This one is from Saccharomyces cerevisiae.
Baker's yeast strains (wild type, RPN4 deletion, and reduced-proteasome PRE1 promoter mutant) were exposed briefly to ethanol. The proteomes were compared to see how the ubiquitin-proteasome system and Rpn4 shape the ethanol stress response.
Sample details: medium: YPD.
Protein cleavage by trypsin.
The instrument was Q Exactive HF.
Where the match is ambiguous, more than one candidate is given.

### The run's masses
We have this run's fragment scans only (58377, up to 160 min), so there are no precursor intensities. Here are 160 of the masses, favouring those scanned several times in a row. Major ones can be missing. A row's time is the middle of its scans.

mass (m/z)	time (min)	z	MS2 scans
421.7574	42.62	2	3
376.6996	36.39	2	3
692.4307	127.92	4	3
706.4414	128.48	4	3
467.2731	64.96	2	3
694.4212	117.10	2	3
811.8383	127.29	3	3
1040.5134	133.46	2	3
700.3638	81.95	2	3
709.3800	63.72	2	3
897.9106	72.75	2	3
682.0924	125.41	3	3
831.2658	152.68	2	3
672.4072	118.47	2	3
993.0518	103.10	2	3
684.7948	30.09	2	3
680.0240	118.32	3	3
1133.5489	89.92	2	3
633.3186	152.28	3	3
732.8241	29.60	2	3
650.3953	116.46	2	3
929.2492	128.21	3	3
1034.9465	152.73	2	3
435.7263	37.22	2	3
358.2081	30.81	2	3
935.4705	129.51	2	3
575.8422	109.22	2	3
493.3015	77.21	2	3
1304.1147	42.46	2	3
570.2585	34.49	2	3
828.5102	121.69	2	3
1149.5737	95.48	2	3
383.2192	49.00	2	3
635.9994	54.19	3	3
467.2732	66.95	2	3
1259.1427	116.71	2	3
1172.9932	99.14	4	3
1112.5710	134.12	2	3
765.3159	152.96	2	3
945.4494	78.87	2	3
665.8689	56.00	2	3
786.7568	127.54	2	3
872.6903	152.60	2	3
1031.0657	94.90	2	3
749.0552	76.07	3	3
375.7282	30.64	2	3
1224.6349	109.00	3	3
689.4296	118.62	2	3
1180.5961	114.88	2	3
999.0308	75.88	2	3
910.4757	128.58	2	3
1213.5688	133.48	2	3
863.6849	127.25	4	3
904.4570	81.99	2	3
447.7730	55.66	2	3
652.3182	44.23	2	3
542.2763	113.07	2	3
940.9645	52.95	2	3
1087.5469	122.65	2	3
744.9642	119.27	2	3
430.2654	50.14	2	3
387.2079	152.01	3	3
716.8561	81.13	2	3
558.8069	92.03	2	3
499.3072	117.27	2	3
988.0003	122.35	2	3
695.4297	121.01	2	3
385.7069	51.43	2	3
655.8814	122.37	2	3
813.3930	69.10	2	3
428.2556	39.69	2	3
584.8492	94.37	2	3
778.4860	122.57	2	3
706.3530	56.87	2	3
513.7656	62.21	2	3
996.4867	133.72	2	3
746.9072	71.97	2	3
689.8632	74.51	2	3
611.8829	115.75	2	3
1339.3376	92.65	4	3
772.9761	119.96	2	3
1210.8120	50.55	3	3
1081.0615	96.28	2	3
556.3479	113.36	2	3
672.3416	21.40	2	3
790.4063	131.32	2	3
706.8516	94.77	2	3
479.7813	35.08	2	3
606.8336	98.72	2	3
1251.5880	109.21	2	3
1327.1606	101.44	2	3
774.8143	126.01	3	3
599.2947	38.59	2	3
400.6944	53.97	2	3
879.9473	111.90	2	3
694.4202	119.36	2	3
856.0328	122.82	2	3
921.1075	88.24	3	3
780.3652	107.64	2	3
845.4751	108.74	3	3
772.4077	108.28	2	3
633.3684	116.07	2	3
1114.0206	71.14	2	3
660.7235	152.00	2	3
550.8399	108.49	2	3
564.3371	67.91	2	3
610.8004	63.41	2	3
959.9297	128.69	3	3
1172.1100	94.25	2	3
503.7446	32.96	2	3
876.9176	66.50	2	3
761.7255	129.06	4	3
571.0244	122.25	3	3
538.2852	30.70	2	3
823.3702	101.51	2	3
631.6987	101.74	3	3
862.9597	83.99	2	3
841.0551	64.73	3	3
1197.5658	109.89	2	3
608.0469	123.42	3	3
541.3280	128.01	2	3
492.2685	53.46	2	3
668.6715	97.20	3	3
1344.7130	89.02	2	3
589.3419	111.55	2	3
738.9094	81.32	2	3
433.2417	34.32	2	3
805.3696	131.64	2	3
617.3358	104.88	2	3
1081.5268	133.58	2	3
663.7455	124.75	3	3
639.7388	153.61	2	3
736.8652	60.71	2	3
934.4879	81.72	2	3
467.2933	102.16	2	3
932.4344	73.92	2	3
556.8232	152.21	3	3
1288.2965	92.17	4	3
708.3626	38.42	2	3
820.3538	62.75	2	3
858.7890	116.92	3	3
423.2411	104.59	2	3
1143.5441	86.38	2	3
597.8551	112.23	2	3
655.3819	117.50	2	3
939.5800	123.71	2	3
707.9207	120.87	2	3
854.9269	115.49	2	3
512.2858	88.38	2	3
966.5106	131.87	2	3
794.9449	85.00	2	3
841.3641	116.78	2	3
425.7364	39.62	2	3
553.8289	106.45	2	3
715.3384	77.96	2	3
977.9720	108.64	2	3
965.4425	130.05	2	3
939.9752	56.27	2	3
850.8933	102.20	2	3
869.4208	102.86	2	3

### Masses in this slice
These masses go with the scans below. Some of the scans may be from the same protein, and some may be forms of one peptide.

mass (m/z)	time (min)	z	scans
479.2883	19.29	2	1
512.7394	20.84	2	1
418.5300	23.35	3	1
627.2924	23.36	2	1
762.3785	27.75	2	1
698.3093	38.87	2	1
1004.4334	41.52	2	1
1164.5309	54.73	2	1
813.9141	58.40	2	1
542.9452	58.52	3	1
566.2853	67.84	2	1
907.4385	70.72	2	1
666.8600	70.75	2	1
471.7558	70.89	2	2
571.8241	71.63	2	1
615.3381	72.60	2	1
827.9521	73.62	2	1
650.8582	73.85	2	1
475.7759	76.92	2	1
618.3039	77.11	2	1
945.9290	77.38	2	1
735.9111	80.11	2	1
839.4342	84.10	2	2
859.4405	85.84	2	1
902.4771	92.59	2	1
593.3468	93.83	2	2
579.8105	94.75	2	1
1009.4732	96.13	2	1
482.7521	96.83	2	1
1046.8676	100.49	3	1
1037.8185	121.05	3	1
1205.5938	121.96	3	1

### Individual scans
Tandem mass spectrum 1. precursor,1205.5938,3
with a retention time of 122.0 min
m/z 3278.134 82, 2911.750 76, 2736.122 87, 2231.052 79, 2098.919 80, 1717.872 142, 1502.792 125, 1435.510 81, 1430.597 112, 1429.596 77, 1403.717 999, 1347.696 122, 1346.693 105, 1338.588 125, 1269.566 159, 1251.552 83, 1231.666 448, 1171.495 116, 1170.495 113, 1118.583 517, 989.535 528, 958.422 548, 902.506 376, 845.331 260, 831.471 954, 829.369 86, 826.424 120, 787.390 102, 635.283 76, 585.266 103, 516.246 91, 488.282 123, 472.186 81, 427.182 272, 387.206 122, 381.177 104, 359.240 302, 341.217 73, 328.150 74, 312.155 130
Fragment matches:
ion	m/z
internal PVD	312.155
y3	359.240
internal C[+57.0215]II	387.206
internal PVDD	427.182
internal PDVC[+57.0215]	472.186
y4	488.282
internal C[+57.0215]IIE	516.246
internal PDVC[+57.0215]I	585.266
b8	829.369
y7	831.471
y8	902.506
b9	958.422
y9	989.535
y10	1118.583
b11	1170.495
b11 13C	1171.495
y11	1231.666
b12-H2O	1251.552
b12	1269.566
y12	1346.693
y12 13C	1347.696
y13	1403.717
b13	1429.596
b13 13C	1430.597
y14	1502.792
y17	1717.872
Proposed peptide: IPVDDTGMEPDVC[+57.0215]IIELGGTVGDIESAPFVEALR
Certainty: 90%
Lower-ranked matches: none close

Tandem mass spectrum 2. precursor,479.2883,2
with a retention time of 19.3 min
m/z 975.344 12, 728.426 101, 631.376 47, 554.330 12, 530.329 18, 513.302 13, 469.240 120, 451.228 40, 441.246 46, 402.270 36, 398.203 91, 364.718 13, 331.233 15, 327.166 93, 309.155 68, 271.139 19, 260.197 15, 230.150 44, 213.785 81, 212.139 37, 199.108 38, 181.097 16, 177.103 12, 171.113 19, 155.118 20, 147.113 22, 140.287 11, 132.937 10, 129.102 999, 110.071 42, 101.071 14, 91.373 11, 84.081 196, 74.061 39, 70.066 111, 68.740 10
Fragment matches:
ion	m/z
imm(P)	70.066
a1	74.061
imm(K-NH3)	84.081
imm(Q)	101.071
y1-H2O	129.102
y1	147.113
b2-H2O	212.139
b2	230.150
y2	260.197
internal QAA	271.139
internal PTQ-H2O	309.155
internal PTQ	327.166
y3	331.233
y7++	364.718
internal PTQA	398.203
y4	402.270
internal PTQAA	469.240
y5-NH3	513.302
y5	530.329
y6	631.376
y7	728.426
Proposed peptide: TKPTQAAIK
Certainty: 99%
Lower-ranked matches: none close

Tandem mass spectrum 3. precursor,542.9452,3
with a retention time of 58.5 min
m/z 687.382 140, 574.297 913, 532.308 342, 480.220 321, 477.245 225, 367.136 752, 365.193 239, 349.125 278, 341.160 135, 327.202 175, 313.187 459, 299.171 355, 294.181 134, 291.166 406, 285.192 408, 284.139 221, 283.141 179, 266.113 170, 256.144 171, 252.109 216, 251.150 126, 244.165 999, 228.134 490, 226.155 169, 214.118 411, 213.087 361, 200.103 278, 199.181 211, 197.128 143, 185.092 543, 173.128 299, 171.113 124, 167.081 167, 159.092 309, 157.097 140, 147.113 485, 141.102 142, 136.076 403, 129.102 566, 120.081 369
Fragment matches:
ion	m/z
y1-H2O	129.102
y1	147.113
imm(W)	159.092
b3-H2O	349.125
b3	367.136
b4	480.220
y5	532.308
Proposed peptide: DNHIWATGSITNAVK
Certainty: 90%
Lower-ranked matches: none close

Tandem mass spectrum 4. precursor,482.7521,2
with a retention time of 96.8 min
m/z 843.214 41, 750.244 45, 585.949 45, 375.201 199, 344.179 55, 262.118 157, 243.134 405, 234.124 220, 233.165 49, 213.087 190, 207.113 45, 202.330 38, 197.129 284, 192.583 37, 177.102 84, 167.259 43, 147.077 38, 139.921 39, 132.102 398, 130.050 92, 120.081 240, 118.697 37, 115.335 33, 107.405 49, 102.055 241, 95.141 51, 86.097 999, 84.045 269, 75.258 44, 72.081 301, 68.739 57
Fragment matches: nothing assigned
Proposed peptide: unassigned

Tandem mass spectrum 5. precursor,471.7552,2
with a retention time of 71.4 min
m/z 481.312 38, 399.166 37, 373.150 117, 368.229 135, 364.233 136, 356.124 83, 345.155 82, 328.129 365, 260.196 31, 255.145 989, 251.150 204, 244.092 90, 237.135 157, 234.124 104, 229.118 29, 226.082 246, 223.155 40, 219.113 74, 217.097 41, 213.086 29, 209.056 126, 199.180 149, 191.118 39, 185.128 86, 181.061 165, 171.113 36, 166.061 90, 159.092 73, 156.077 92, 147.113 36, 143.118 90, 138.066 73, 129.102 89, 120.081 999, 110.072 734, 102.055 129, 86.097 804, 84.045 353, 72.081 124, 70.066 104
Fragment matches:
ion	m/z
imm(V)	72.081
imm(E-H2O)	84.045
imm(L/I)	86.097
a1	102.055
imm(H)	110.072
imm(F)	120.081
internal AL	185.128
internal FA-CO	191.118
internal FA	219.113
internal IH-CO	223.155
b2-H2O	226.082
y2-H2O	237.135
b2	244.092
internal IH	251.150
y2	255.145
internal LIH	364.233
y3	368.229
b3-H2O	373.150
y4	481.312
Proposed peptide: ENFALIHV
Certainty: 95%
Lower-ranked matches: none close

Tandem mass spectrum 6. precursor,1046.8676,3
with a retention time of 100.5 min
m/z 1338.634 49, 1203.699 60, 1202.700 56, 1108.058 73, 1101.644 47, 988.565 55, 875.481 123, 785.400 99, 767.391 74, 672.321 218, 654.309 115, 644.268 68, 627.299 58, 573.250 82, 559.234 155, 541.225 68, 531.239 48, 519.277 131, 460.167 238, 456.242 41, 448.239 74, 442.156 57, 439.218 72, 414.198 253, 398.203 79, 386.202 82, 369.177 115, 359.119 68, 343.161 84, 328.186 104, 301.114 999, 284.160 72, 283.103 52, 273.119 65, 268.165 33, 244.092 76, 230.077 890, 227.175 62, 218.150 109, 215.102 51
Fragment matches: nothing assigned
Proposed peptide: none found

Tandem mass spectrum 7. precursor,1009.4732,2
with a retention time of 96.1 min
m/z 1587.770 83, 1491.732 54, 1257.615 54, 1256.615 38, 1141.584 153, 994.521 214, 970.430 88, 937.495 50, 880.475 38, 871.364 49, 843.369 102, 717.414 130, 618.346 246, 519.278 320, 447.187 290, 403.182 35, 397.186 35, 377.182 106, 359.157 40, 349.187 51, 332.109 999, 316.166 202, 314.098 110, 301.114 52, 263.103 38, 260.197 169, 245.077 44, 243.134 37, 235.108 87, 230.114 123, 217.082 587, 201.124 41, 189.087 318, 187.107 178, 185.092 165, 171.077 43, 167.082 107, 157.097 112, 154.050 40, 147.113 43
Fragment matches:
ion	m/z
y1	147.113
internal VG	157.097
internal PS-H2O	167.082
internal PS	185.092
a2	189.087
b2	217.082
internal SF	235.108
internal ED	245.077
y2	260.197
internal FD	263.103
b3-H2O	314.098
b3	332.109
internal VGSD	359.157
internal GGYV	377.182
internal PSFD	447.187
y5	519.278
y6	618.346
y7	717.414
y8	880.475
y9	937.495
y10	994.521
y11	1141.584
y12	1256.615
y12 13C	1257.615
y15	1587.770
Proposed peptide: SEDVPSFDFGGYVVGSDLK
Certainty: 99%
Lower-ranked matches: none close

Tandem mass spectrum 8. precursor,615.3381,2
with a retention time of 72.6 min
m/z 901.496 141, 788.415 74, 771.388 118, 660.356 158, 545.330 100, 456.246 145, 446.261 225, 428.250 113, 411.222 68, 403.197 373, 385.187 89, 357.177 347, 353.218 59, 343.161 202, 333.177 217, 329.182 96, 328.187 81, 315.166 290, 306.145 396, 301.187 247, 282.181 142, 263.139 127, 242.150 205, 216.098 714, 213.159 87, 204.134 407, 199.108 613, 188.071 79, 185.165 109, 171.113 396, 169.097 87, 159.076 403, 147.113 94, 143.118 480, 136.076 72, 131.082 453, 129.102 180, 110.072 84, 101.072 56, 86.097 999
Fragment matches:
ion	m/z
imm(L/I)	86.097
imm(Q)	101.072
y1-H2O	129.102
a2	131.082
internal GI-CO	143.118
y1	147.113
b2	159.076
internal GI	171.113
internal VI-CO	185.165
y2	204.134
internal VI	213.159
b3	216.098
internal LQ	242.150
a4	301.187
y3-H2O	315.166
internal DVI	328.187
b4	329.182
y3	333.177
internal QDV	343.161
internal LQD	357.177
y4-H2O	428.250
y4	446.261
internal LQDV	456.246
y5	545.330
y6	660.356
y7-NH3	771.388
y7	788.415
y8	901.496
Proposed peptide: SAGILQDVIEGK
Certainty: 99%
Lower-ranked matches: none close

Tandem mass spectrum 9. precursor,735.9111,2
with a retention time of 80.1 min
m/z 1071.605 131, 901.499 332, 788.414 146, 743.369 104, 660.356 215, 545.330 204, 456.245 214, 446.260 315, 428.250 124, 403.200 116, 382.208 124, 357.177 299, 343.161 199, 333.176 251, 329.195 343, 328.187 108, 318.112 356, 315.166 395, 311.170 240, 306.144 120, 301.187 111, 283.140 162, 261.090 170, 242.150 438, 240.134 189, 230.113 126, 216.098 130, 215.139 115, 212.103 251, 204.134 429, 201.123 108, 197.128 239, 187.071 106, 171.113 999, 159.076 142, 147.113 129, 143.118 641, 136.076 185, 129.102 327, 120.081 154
Against scan 8, this peptide measures about 241.15 Da heavier. The peaks in common include that scan's y1, y2, y3, y4, y5, y6, y7 and y8.
Fragment matches:
ion	m/z
y1-H2O	129.102
a2	143.118
y1	147.113
internal AS	159.076
b2	171.113
internal EG	187.071
y2	204.134
internal AAS-H2O	212.103
internal SAG	216.098
internal AAS	230.113
b3	242.150
b4-H2O	311.170
y3-H2O	315.166
internal DVI	328.187
y3	333.176
internal QDV	343.161
internal LQD	357.177
b5-H2O	382.208
y4-H2O	428.250
y4	446.260
internal LQDV	456.245
y5	545.330
y6	660.356
y7	788.414
y8	901.499
y10	1071.605
Proposed peptide: VAASAGILQDVIEGK
Certainty: 99%
Lower-ranked matches: none close

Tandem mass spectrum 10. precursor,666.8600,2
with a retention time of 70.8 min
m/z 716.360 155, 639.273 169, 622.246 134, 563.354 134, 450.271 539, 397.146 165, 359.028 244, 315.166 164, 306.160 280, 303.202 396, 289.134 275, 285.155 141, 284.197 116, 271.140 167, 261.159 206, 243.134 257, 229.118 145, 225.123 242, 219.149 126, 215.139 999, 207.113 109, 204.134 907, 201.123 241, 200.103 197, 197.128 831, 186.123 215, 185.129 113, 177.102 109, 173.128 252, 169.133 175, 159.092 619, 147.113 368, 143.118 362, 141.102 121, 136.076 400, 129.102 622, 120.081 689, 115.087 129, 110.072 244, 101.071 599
Fragment matches:
ion	m/z
imm(F)	120.081
y1-H2O	129.102
y1	147.113
y2-H2O	186.123
y2	204.134
a2	215.139
b2-H2O	225.123
b2	243.134
internal GLI	284.197
internal NGL	285.155
y3	303.202
y4	450.271
y5	563.354
b6-H2O	639.273
Proposed peptide: ELENNGLIFVGK
Certainty: 99%
Lower-ranked matches: none close

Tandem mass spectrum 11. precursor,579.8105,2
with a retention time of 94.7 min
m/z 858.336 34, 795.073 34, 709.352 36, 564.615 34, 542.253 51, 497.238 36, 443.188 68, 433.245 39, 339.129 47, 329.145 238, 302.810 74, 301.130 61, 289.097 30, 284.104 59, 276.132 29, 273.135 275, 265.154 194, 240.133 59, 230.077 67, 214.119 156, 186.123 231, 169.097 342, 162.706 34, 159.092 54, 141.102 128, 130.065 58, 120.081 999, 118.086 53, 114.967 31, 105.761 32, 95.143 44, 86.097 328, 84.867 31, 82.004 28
Fragment matches:
ion	m/z
imm(L/I)	86.097
y1	118.086
imm(F)	120.081
internal AP-CO	141.102
internal AP	169.097
a2	186.123
b2	214.119
internal ND	230.077
internal APA	240.133
y2	265.154
internal VND	329.145
y4	433.245
b4	443.188
b5	542.253
b7-NH3	709.352
Proposed peptide: NVNDVIAPAFV
Certainty: 99%
Lower-ranked matches: none close

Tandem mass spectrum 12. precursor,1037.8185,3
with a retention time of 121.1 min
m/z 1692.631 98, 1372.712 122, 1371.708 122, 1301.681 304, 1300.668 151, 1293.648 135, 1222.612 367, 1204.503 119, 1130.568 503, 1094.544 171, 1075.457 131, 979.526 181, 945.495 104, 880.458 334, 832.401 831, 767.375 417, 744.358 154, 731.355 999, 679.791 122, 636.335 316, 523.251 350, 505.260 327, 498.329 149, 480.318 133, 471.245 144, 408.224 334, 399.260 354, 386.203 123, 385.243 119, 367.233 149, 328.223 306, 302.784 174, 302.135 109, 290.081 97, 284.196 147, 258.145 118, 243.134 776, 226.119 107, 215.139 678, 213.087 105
Fragment matches:
ion	m/z
a2	215.139
b2	243.134
internal EC[+57.0215]	290.081
internal EAT	302.135
y3	408.224
b4	471.245
y4	523.251
y5	636.335
b6	744.358
y6	767.375
y7	880.458
y8	979.526
b9	1075.457
b10	1204.503
y11	1222.612
y12	1293.648
Proposed peptide: IEVEC[+57.0215]LSEDEATEAIEAGADVIMLDNFK
Certainty: 99%
Lower-ranked matches: none close

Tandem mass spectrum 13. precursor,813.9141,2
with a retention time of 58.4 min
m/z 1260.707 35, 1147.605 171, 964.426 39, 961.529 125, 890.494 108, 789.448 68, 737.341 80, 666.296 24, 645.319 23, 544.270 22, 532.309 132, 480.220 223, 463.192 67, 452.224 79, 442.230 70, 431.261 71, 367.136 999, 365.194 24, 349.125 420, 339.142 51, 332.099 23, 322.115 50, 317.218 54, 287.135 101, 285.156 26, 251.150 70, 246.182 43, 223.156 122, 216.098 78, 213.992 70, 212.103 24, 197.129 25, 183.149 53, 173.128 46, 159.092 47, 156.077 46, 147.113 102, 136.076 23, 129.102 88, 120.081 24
Same neutral mass as scan 3, in a different charge state and at about the same time. Recurring here: scan 3's b3, b4, y1 and y5.
Fragment matches:
ion	m/z
y1-H2O	129.102
y1	147.113
imm(W)	159.092
internal TN	216.098
internal HI-CO	223.156
y2	246.182
internal HI	251.150
internal NAV	285.156
internal TNA	287.135
y3	317.218
a3	339.142
b3-H2O	349.125
internal NHI	365.194
b3	367.136
y4	431.261
a4	452.224
b4-NH3	463.192
b4	480.220
y5	532.309
b5	666.296
b6	737.341
y8	789.448
y9	890.494
y10	961.529
b9-H2O	964.426
y11	1147.605
Proposed peptide: DNHIWATGSITNAVK
Certainty: 99%
Lower-ranked matches: none close

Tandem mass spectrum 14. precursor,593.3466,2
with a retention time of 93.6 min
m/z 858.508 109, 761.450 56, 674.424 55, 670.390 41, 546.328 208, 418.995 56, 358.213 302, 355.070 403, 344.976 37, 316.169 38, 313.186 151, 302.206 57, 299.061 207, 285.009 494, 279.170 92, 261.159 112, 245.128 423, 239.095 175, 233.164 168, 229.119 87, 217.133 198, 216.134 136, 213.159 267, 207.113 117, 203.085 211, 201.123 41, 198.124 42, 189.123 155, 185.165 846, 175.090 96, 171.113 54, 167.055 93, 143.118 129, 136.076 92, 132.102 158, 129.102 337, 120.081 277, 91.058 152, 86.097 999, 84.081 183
Fragment matches:
ion	m/z
imm(K-NH3)	84.081
imm(L/I)	86.097
imm(F)	120.081
y1	132.102
y2-H2O	171.113
a2	185.165
y2	189.123
internal SK-H2O	198.124
internal LD-CO	201.123
b2	213.159
internal SK	216.134
internal PF-CO	217.133
internal LD	229.119
internal FL-CO	233.164
internal PF	245.128
internal FL	261.159
y3	302.206
internal PSK	313.186
internal PFL	358.213
y5	546.328
internal PSKPFL	670.390
y6	674.424
y7	761.450
y8	858.508
Proposed peptide: VLDPSKPFLGL
Certainty: 99%
Lower-ranked matches: none close

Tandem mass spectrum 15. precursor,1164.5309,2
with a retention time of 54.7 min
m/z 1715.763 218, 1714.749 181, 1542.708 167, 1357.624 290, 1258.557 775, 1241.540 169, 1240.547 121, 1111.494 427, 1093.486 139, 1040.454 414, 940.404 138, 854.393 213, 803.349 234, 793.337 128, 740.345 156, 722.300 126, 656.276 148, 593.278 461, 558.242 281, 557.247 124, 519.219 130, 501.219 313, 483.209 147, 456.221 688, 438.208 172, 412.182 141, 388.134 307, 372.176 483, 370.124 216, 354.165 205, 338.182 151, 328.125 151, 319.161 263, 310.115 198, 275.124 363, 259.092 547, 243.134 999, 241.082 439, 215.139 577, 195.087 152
Fragment matches:
ion	m/z
internal HG	195.087
a2	215.139
internal EE-H2O	241.082
b2	243.134
internal EE	259.092
internal HH	275.124
internal HGD	310.115
y3	319.161
b3-H2O	354.165
internal EEE-H2O	370.124
b3	372.176
internal EEE	388.134
y4-H2O	438.208
y4	456.221
b4-H2O	483.209
b4	501.219
y5	593.278
y6	740.345
y7	854.393
y9	1040.454
y10-H2O	1093.486
y10	1111.494
y11-H2O	1240.547
y11-NH3	1241.540
y11	1258.557
y12	1357.624
y14	1542.708
y16	1714.749
y16 13C	1715.763
Proposed peptide: IEEELGDNAVFAGENFHHGDK
Certainty: 99%
Lower-ranked matches: none close

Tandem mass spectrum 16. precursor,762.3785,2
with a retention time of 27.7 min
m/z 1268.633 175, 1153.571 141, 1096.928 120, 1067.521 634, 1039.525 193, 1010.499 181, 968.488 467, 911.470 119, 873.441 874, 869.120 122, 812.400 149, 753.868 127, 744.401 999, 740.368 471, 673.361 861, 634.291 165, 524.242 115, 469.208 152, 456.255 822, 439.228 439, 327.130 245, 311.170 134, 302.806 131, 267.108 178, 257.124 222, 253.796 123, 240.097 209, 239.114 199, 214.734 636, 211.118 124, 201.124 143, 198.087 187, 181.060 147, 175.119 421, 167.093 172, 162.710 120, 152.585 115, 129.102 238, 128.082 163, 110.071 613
Fragment matches:
ion	m/z
imm(H)	110.071
y1	175.119
internal SL	201.124
b2-H2O	239.114
b2-NH3	240.097
b2	257.124
internal HE	267.108
b3-NH3	327.130
b4-H2O	439.228
b6-NH3	634.291
y6	673.361
y7	744.401
parent-NH3++	753.868
y8	873.441
y9	1010.499
y10	1067.521
Proposed peptide: QQSLGHEAPTNVSR
Certainty: 99%
Lower-ranked matches: none close
Likely also present: QSGVNAGVQNNPPSR/2 at m/z 762.88, with y4 456.255, y7 812.400, y8 911.470, y9 968.488, y10 1039.525, y11 1153.571

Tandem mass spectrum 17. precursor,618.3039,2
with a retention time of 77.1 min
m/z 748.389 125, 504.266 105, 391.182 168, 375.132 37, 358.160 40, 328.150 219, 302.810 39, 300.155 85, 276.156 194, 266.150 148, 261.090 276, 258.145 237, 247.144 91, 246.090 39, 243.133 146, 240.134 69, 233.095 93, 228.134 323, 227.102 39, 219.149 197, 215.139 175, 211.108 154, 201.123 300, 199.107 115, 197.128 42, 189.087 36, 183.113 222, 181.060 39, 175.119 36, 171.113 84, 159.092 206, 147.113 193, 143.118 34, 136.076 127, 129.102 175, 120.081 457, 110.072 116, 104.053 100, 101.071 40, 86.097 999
Fragment matches:
ion	m/z
imm(L/I)	86.097
imm(M)	104.053
y1-H2O	129.102
y1	147.113
b2-NH3	211.108
b2	228.134
internal ME-CO	233.095
internal NM	246.090
y2-H2O	258.145
internal ME	261.090
y2	276.156
internal LDE	358.160
internal NME	375.132
y3	391.182
y4	504.266
y6	748.389
Proposed peptide: LNMEMLLDEK
Certainty: 99%
Lower-ranked matches: none close

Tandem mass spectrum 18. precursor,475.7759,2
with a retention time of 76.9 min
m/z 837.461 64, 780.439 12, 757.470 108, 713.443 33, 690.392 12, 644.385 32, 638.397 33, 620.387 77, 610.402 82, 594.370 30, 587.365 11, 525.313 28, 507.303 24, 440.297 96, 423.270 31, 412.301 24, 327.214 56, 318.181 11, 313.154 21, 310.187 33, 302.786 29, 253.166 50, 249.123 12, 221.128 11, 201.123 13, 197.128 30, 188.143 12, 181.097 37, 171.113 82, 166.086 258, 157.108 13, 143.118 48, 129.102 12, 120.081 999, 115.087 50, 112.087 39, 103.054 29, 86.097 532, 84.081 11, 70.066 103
Fragment matches:
ion	m/z
imm(P)	70.066
imm(L/I)	86.097
imm(R-NH3)	112.087
imm(F)	120.081
a2	143.118
y1	166.086
b2	171.113
internal TF-CO	221.128
internal TF	249.123
y2	313.154
internal GLR	327.214
a4	412.301
b4-NH3	423.270
b4	440.297
a6	610.402
b6-H2O	620.387
b6	638.397
y6	780.439
y7	837.461
Proposed peptide: LGLRPTFF
Certainty: 95%
Lower-ranked matches: none close

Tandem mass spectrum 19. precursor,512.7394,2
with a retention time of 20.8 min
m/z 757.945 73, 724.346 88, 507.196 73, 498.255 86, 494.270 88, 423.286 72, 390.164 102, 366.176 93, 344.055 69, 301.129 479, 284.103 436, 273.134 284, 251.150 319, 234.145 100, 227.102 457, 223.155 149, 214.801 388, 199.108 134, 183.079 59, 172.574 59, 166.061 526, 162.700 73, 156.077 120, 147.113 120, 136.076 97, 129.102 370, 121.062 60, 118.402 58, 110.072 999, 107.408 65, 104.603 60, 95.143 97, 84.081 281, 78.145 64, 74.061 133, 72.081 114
Fragment matches:
ion	m/z
imm(T)	74.061
imm(K-NH3)	84.081
imm(H)	110.072
y1-H2O	129.102
imm(Y)	136.076
y1	147.113
y2	234.145
a2	273.134
b2	301.129
internal PEY	390.164
y4	498.255
y6	724.346
Proposed peptide: YHPEYTSK
Certainty: 98%
Lower-ranked matches: none close

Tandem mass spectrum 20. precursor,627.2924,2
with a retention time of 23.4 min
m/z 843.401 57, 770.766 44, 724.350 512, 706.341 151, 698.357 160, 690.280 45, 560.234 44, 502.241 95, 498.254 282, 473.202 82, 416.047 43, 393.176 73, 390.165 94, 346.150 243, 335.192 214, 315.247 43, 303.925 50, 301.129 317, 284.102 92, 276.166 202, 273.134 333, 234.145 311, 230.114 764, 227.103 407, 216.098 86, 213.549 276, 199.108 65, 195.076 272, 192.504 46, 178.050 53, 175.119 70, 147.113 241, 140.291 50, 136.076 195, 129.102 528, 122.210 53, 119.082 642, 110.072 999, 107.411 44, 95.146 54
Relative to scan 19, this peptide measures about 229.11 Da heavier. The peaks in common include that scan's y1, y2, y4 and y6.
Fragment matches:
ion	m/z
imm(H)	110.072
y1-H2O	129.102
imm(Y)	136.076
y1	147.113
internal PE-CO	199.108
internal PE	227.103
b2	230.114
y2	234.145
internal YH-CO	273.134
internal YH	301.129
y3	335.192
internal PEY	390.165
b3	393.176
y4	498.254
y6-H2O	706.341
y6	724.350
y7-H2O	843.401
Proposed peptide: TQYHPEYTSK
Certainty: 99%
Lower-ranked matches: none close

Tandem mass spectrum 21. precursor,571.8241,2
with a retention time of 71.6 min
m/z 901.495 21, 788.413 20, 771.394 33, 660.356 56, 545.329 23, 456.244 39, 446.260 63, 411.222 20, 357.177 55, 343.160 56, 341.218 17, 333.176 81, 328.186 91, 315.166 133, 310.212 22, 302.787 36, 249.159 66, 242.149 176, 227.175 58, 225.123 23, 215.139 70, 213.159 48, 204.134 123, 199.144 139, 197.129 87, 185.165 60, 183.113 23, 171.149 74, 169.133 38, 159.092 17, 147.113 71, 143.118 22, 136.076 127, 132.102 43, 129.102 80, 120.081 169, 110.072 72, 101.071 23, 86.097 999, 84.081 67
Relative to scan 8, this peptide measures about 87.03 Da lighter. The peaks in common include that scan's y1, y2, y3, y4, y5, y6, y7 and y8. Moved by the same mass: that scan's b4 to 242.149 (b3 here).
Fragment matches:
ion	m/z
imm(K-NH3)	84.081
imm(L/I)	86.097
a2	101.071
y1-H2O	129.102
y1	147.113
internal VI-CO	185.165
y2	204.134
internal VI	213.159
internal IL	227.175
b3	242.149
y3-H2O	315.166
internal DVI	328.186
y3	333.176
internal QDV	343.160
internal LQD	357.177
y4	446.260
internal LQDV	456.244
y5	545.329
y6	660.356
y7-NH3	771.394
y7	788.413
y8	901.495
Proposed peptide: AGILQDVIEGK
Certainty: 99%
Lower-ranked matches: none close

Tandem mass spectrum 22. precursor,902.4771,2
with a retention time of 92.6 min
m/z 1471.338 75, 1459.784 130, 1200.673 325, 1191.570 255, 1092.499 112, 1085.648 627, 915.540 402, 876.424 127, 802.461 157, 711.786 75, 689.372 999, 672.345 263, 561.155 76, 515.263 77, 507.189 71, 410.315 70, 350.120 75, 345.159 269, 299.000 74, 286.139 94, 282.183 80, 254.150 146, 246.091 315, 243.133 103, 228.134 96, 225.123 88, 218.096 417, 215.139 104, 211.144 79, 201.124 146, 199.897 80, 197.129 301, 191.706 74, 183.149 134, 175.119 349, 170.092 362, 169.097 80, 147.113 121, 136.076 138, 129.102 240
Fragment matches:
ion	m/z
y1	175.119
internal IP-CO	183.149
internal IP	211.144
a2	218.096
b2	246.091
internal DGI	286.139
b3	345.159
internal PGGFGV	515.263
y7-NH3	672.345
y7	689.372
y8	802.461
y9	915.540
y11	1085.648
y12	1200.673
y15	1459.784
Proposed peptide: NMVSTADGILIPGGFGVR
Certainty: 90%
Lower-ranked matches: none close

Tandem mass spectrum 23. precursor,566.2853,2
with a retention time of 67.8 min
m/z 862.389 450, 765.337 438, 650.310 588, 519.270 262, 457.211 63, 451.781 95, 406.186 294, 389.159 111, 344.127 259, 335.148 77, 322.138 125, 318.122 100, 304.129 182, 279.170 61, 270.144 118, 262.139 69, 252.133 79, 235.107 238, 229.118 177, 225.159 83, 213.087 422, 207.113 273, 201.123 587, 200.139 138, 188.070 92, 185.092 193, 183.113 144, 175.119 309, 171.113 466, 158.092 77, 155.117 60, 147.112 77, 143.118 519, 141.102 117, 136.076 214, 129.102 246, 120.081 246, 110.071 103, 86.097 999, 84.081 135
Fragment matches:
ion	m/z
imm(L/I)	86.097
a2	143.118
y1-NH3	158.092
b2	171.113
y1	175.119
internal PD-CO	185.092
internal PD	213.087
y2-NH3	318.122
y2	335.148
internal PDM	344.127
y3-NH3	389.159
y3	406.186
internal PDMI	457.211
y4	519.270
y5	650.310
y6	765.337
y7	862.389
Proposed peptide: GLVPDMIAC[+57.0215]R
Certainty: 99%
Lower-ranked matches: none close

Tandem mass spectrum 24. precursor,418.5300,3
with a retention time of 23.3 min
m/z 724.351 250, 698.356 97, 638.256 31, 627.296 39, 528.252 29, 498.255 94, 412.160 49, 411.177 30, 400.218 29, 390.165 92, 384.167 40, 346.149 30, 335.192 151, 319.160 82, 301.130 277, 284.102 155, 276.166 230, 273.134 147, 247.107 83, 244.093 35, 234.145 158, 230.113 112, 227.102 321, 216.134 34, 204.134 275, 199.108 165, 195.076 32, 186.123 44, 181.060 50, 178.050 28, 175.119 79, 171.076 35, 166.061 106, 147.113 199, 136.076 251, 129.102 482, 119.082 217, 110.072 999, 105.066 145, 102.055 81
Same neutral mass as scan 20, at another charge and at about the same time. The peaks in common include that scan's b2, y1, y2, y3, y4 and y6.
Fragment matches:
ion	m/z
imm(E)	102.055
imm(H)	110.072
y1-H2O	129.102
imm(Y)	136.076
y1	147.113
y2-H2O	216.134
b2	230.113
y2	234.145
y3	335.192
internal PEY	390.165
y4	498.255
parent++	627.296
y6	724.351
Proposed peptide: TQYHPEYTSK
Certainty: 99%
Lower-ranked matches: none close

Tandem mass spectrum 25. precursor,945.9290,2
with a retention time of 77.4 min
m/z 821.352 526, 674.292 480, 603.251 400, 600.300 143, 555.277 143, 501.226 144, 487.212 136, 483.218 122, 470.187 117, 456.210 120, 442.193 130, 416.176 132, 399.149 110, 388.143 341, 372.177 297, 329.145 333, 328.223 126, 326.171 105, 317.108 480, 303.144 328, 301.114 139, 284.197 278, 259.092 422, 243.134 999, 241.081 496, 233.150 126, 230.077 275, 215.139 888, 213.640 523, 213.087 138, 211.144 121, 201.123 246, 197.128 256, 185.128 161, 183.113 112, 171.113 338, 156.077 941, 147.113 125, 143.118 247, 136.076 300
Relative to scan 15, this peptide measures about 437.20 Da lighter. Shared peaks include scan 15's b2 and b3. Moved by the same mass: scan 15's y5 to 156.077 (y1 here), y6 to 303.144 (y2 here), y9 to 603.251 (y5 here), y10 to 674.292 (y6 here), y11 to 821.352 (y7 here).
Fragment matches:
ion	m/z
internal LG-CO	143.118
y1	156.077
internal LG	171.113
a2	215.139
internal DN	230.077
internal EE-H2O	241.081
b2	243.134
internal EE	259.092
internal DNA	301.114
y2	303.144
b3	372.177
y5	603.251
y6	674.292
y7	821.352
Proposed peptide: IEEELGDNAVFAGENFH
Certainty: 99%
Lower-ranked matches: none close

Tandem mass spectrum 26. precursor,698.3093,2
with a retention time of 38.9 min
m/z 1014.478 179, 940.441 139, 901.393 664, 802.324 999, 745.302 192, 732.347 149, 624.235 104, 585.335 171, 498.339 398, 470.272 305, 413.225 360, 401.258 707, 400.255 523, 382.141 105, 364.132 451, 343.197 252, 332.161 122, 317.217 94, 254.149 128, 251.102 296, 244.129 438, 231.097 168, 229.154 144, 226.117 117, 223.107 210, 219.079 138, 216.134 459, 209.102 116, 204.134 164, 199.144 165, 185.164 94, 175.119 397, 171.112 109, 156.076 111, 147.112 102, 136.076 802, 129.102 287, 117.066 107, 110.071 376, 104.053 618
Fragment matches:
ion	m/z
imm(M)	104.053
imm(H)	110.071
imm(Y)	136.076
y1	175.119
internal SM	219.079
a2	223.107
b2	251.102
internal SML	332.161
b3-H2O	364.132
b3	382.141
y3	413.225
y6	745.302
y7	802.324
y8	901.393
y9	1014.478
Proposed peptide: YSMLVGGC[+57.0215]DTHR
Certainty: 99%
Lower-ranked matches: none close

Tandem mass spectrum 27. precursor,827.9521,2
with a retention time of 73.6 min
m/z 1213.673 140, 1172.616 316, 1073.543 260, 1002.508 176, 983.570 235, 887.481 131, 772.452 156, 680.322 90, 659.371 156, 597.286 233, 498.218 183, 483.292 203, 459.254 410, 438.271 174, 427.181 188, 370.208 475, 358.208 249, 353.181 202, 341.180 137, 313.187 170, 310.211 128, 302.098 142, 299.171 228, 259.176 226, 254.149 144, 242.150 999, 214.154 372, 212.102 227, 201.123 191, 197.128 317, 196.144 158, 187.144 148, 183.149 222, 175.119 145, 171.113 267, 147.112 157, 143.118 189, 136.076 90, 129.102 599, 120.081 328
Fragment matches:
ion	m/z
y1-H2O	129.102
internal GI-CO	143.118
y1	147.112
internal GI	171.113
internal TV	201.123
internal NP	212.102
a3	214.154
b3	242.150
internal GIQ	299.171
internal ADD	302.098
y3-NH3	341.180
b4-NH3	353.181
y3	358.208
b4	370.208
y4	459.254
b5	483.292
y6	659.371
y7	772.452
y8	887.481
y9	1002.508
y10	1073.543
y11	1172.616
Proposed peptide: AGIQIVADDLTVTNPK
Certainty: 99%
Lower-ranked matches: none close

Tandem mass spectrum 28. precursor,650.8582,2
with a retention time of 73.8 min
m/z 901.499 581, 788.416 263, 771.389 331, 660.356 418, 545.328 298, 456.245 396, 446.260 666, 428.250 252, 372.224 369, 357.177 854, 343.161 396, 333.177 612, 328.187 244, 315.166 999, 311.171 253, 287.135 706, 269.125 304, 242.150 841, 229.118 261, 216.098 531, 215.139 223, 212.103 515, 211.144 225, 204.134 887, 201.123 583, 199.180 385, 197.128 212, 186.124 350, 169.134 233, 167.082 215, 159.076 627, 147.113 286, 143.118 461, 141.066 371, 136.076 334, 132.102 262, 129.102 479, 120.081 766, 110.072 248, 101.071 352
Compared with scan 8, this peptide measures about 71.04 Da heavier. Recurring here: that scan's y1, y2, y3, y4, y5, y6, y7 and y8. Shifted by that mass: scan 8's b3 to 287.135 (b4 here).
Fragment matches:
ion	m/z
imm(Q)	101.071
y1-H2O	129.102
b2-H2O	141.066
y1	147.113
b2	159.076
y2-H2O	186.124
y2	204.134
b3-H2O	212.103
internal SAG	216.098
internal LQ	242.150
b4-H2O	269.125
b4	287.135
y3-H2O	315.166
internal DVI	328.187
y3	333.177
internal QDV	343.161
internal LQD	357.177
y4-H2O	428.250
y4	446.260
internal LQDV	456.245
y5	545.328
y6	660.356
y7-NH3	771.389
y7	788.416
y8	901.499
Proposed peptide: ASAGILQDVIEGK
Certainty: 99%
Lower-ranked matches: none close

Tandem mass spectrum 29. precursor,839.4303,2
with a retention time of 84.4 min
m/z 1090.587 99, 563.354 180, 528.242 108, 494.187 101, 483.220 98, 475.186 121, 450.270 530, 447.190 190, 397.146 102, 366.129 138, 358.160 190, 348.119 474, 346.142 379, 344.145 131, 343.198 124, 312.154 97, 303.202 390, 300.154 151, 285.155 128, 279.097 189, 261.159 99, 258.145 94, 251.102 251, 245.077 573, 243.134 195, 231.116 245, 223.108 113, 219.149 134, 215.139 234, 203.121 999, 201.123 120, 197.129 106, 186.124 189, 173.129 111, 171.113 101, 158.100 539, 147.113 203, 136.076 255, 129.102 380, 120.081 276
Relative to scan 10, this peptide measures about 345.14 Da heavier. Recurring here: that scan's y1, y3, y4 and y5.
Fragment matches:
ion	m/z
imm(F)	120.081
y1-H2O	129.102
y1	147.113
y2-H2O	186.124
a2	203.121
b2	231.116
internal NGL	285.155
y3	303.202
internal VDE	344.145
b3	346.142
internal DEL	358.160
a4	447.190
y4	450.270
b4	475.186
y5	563.354
y10	1090.587
Proposed peptide: MVDELENNGLIFVGK
Certainty: 99%
Lower-ranked matches: none close

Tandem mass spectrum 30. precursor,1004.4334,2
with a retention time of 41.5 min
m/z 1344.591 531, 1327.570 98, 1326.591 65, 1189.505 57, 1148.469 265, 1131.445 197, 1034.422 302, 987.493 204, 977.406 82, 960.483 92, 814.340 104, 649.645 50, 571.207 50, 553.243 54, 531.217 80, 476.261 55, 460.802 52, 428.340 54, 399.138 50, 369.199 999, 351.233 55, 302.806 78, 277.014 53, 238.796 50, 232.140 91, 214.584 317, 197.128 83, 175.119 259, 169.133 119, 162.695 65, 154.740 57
Fragment matches:
ion	m/z
internal PV-CO	169.133
y1	175.119
internal PV	197.128
y2	232.140
y3	369.199
b5-H2O	531.217
y5-H2O	553.243
y7	814.340
y8	977.406
y9	1034.422
y10-NH3	1131.445
y10	1148.469
y12-H2O	1326.591
y12-NH3	1327.570
y12	1344.591
Proposed peptide: ADFTNNPVNGYNESDHGR as its M+1 isotope
Certainty: 90%
Lower-ranked matches: none close

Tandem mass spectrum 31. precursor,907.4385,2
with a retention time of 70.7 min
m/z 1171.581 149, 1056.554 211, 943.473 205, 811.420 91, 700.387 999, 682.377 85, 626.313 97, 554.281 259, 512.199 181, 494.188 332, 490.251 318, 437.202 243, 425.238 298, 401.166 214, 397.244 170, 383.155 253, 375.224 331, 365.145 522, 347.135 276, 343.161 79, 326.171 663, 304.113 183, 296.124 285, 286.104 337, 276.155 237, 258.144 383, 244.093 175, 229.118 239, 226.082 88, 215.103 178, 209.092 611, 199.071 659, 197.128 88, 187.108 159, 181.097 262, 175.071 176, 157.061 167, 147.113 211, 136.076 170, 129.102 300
Fragment matches:
ion	m/z
y1-H2O	129.102
y1	147.113
internal SS-H2O	157.061
internal SS	175.071
internal DV-CO	187.108
b2-H2O	209.092
internal DV	215.103
internal NE-H2O	226.082
internal ID	229.118
internal NE	244.093
y2-H2O	258.144
y2	276.155
internal SSE-H2O	286.104
b3-H2O	296.124
internal SSE	304.113
internal PLD	326.171
internal DLN	343.161
y3	375.224
b4-H2O	383.155
b4	401.166
internal PLDV	425.238
y4	490.251
b5-H2O	512.199
internal PLDVE	554.281
y6-H2O	682.377
y6	700.387
y7-H2O	811.420
y8	943.473
y9	1056.554
y10	1171.581
Proposed peptide: EPSSEIDLNEPLDVEK
Certainty: 99%
Lower-ranked matches: none close

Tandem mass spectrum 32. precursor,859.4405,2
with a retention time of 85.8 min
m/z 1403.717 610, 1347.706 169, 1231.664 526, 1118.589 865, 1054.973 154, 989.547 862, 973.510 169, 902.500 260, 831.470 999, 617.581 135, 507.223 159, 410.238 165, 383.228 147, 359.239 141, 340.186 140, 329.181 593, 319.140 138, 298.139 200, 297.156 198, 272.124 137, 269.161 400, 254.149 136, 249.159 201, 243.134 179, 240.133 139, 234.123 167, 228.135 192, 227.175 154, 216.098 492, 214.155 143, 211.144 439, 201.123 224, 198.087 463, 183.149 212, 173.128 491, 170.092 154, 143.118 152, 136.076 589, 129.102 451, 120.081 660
Against scan 1, this peptide measures about 1896.89 Da lighter. The peaks in common include scan 1's y3, y7, y8, y9, y10, y11 and y13.
Fragment matches:
ion	m/z
imm(F)	120.081
internal TV-CO	173.128
b3-H2O	198.087
internal TV	201.123
b3	216.098
internal IE	243.134
internal VGD	272.124
b4-H2O	297.156
y3	359.239
y7	831.470
y8	902.500
y9	989.547
y10	1118.589
y11	1231.664
y13	1403.717
Proposed peptide: GGTVGDIESAPFVEALR
Certainty: 99%
Lower-ranked matches: none close

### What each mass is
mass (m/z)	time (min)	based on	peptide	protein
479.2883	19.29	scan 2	TKPTQAAIK	URA7 (or a close relative)
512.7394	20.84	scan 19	YHPEYTSK	URA7 (or a close relative)
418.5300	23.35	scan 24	TQYHPEYTSK	URA7 (or a close relative)
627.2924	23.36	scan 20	TQYHPEYTSK	URA7 (or a close relative)
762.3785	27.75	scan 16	QQSLGHEAPTNVSR	GYP5
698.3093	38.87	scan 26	YSMLVGGC[+57.0215]DTHR	BNA6
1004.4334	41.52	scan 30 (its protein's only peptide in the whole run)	ADFTNNPVNGYNESDHGR as its M+1 isotope	MOB1 (rests on one peptide)
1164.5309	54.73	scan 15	IEEELGDNAVFAGENFHHGDK	ENO1
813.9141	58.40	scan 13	DNHIWATGSITNAVK	BNA6
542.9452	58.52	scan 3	DNHIWATGSITNAVK	BNA6
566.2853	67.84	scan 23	GLVPDMIAC[+57.0215]R	URA7
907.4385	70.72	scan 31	EPSSEIDLNEPLDVEK	GYP5
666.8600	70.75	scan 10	ELENNGLIFVGK	URA7
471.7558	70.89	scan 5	ENFALIHV	URA7 (or a close relative)
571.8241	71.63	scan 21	AGILQDVIEGK	URA7
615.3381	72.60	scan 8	SAGILQDVIEGK	URA7
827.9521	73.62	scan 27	AGIQIVADDLTVTNPK	ENO1
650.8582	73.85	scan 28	ASAGILQDVIEGK	URA7
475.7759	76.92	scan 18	LGLRPTFF	URA7
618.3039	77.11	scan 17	LNMEMLLDEK	GYP5
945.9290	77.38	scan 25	IEEELGDNAVFAGENFH	ENO1
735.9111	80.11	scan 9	VAASAGILQDVIEGK	URA7
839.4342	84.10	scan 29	MVDELENNGLIFVGK	URA7
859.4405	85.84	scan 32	GGTVGDIESAPFVEALR	URA7 (or a close relative)
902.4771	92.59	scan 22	NMVSTADGILIPGGFGVR	URA7
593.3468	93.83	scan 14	VLDPSKPFLGL	URA7
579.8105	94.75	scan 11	NVNDVIAPAFV	ENO1
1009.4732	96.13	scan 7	SEDVPSFDFGGYVVGSDLK	BNA6
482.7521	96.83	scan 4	unassigned	-
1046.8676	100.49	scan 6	unassigned	-
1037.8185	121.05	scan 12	IEVEC[+57.0215]LSEDEATEAIEAGADVIMLDNFK	BNA6
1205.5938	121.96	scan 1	IPVDDTGMEPDVC[+57.0215]IIELGGTVGDIESAPFVEALR	URA7

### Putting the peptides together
- Scans 1, 2, 5, 8, 9, 10, 14, 18, 19, 20, 21, 22, 23, 24, 28, 29 and 32: 16 peptides of CTP synthase 1 (URA7, P28274). These scans cover residues 131-164, 173-180, 192-200, 206-215, 364-381, 457-464, 497-511 and 532-567 of its 579 residues. 5 of the peptides could also come from a close relative.
- Scans 3, 7, 12, 13 and 26: 4 peptides of Nicotinate-nucleotide pyrophosphorylase [carboxylating] (BNA6, P43619). These scans cover residues 23-41, 155-166, 177-191 and 203-230 of its 295 residues.
- Scans 11, 15, 25 and 27: 4 peptides of Enolase 1 (ENO1, P00924). These scans cover residues 68-78, 314-329 and 416-436 of its 437 residues.
- Scans 16, 17 and 31: 3 peptides of GTPase-activating protein GYP5 (GYP5, Q12344). These scans cover residues 64-77, 105-120 and 781-790 of its 894 residues.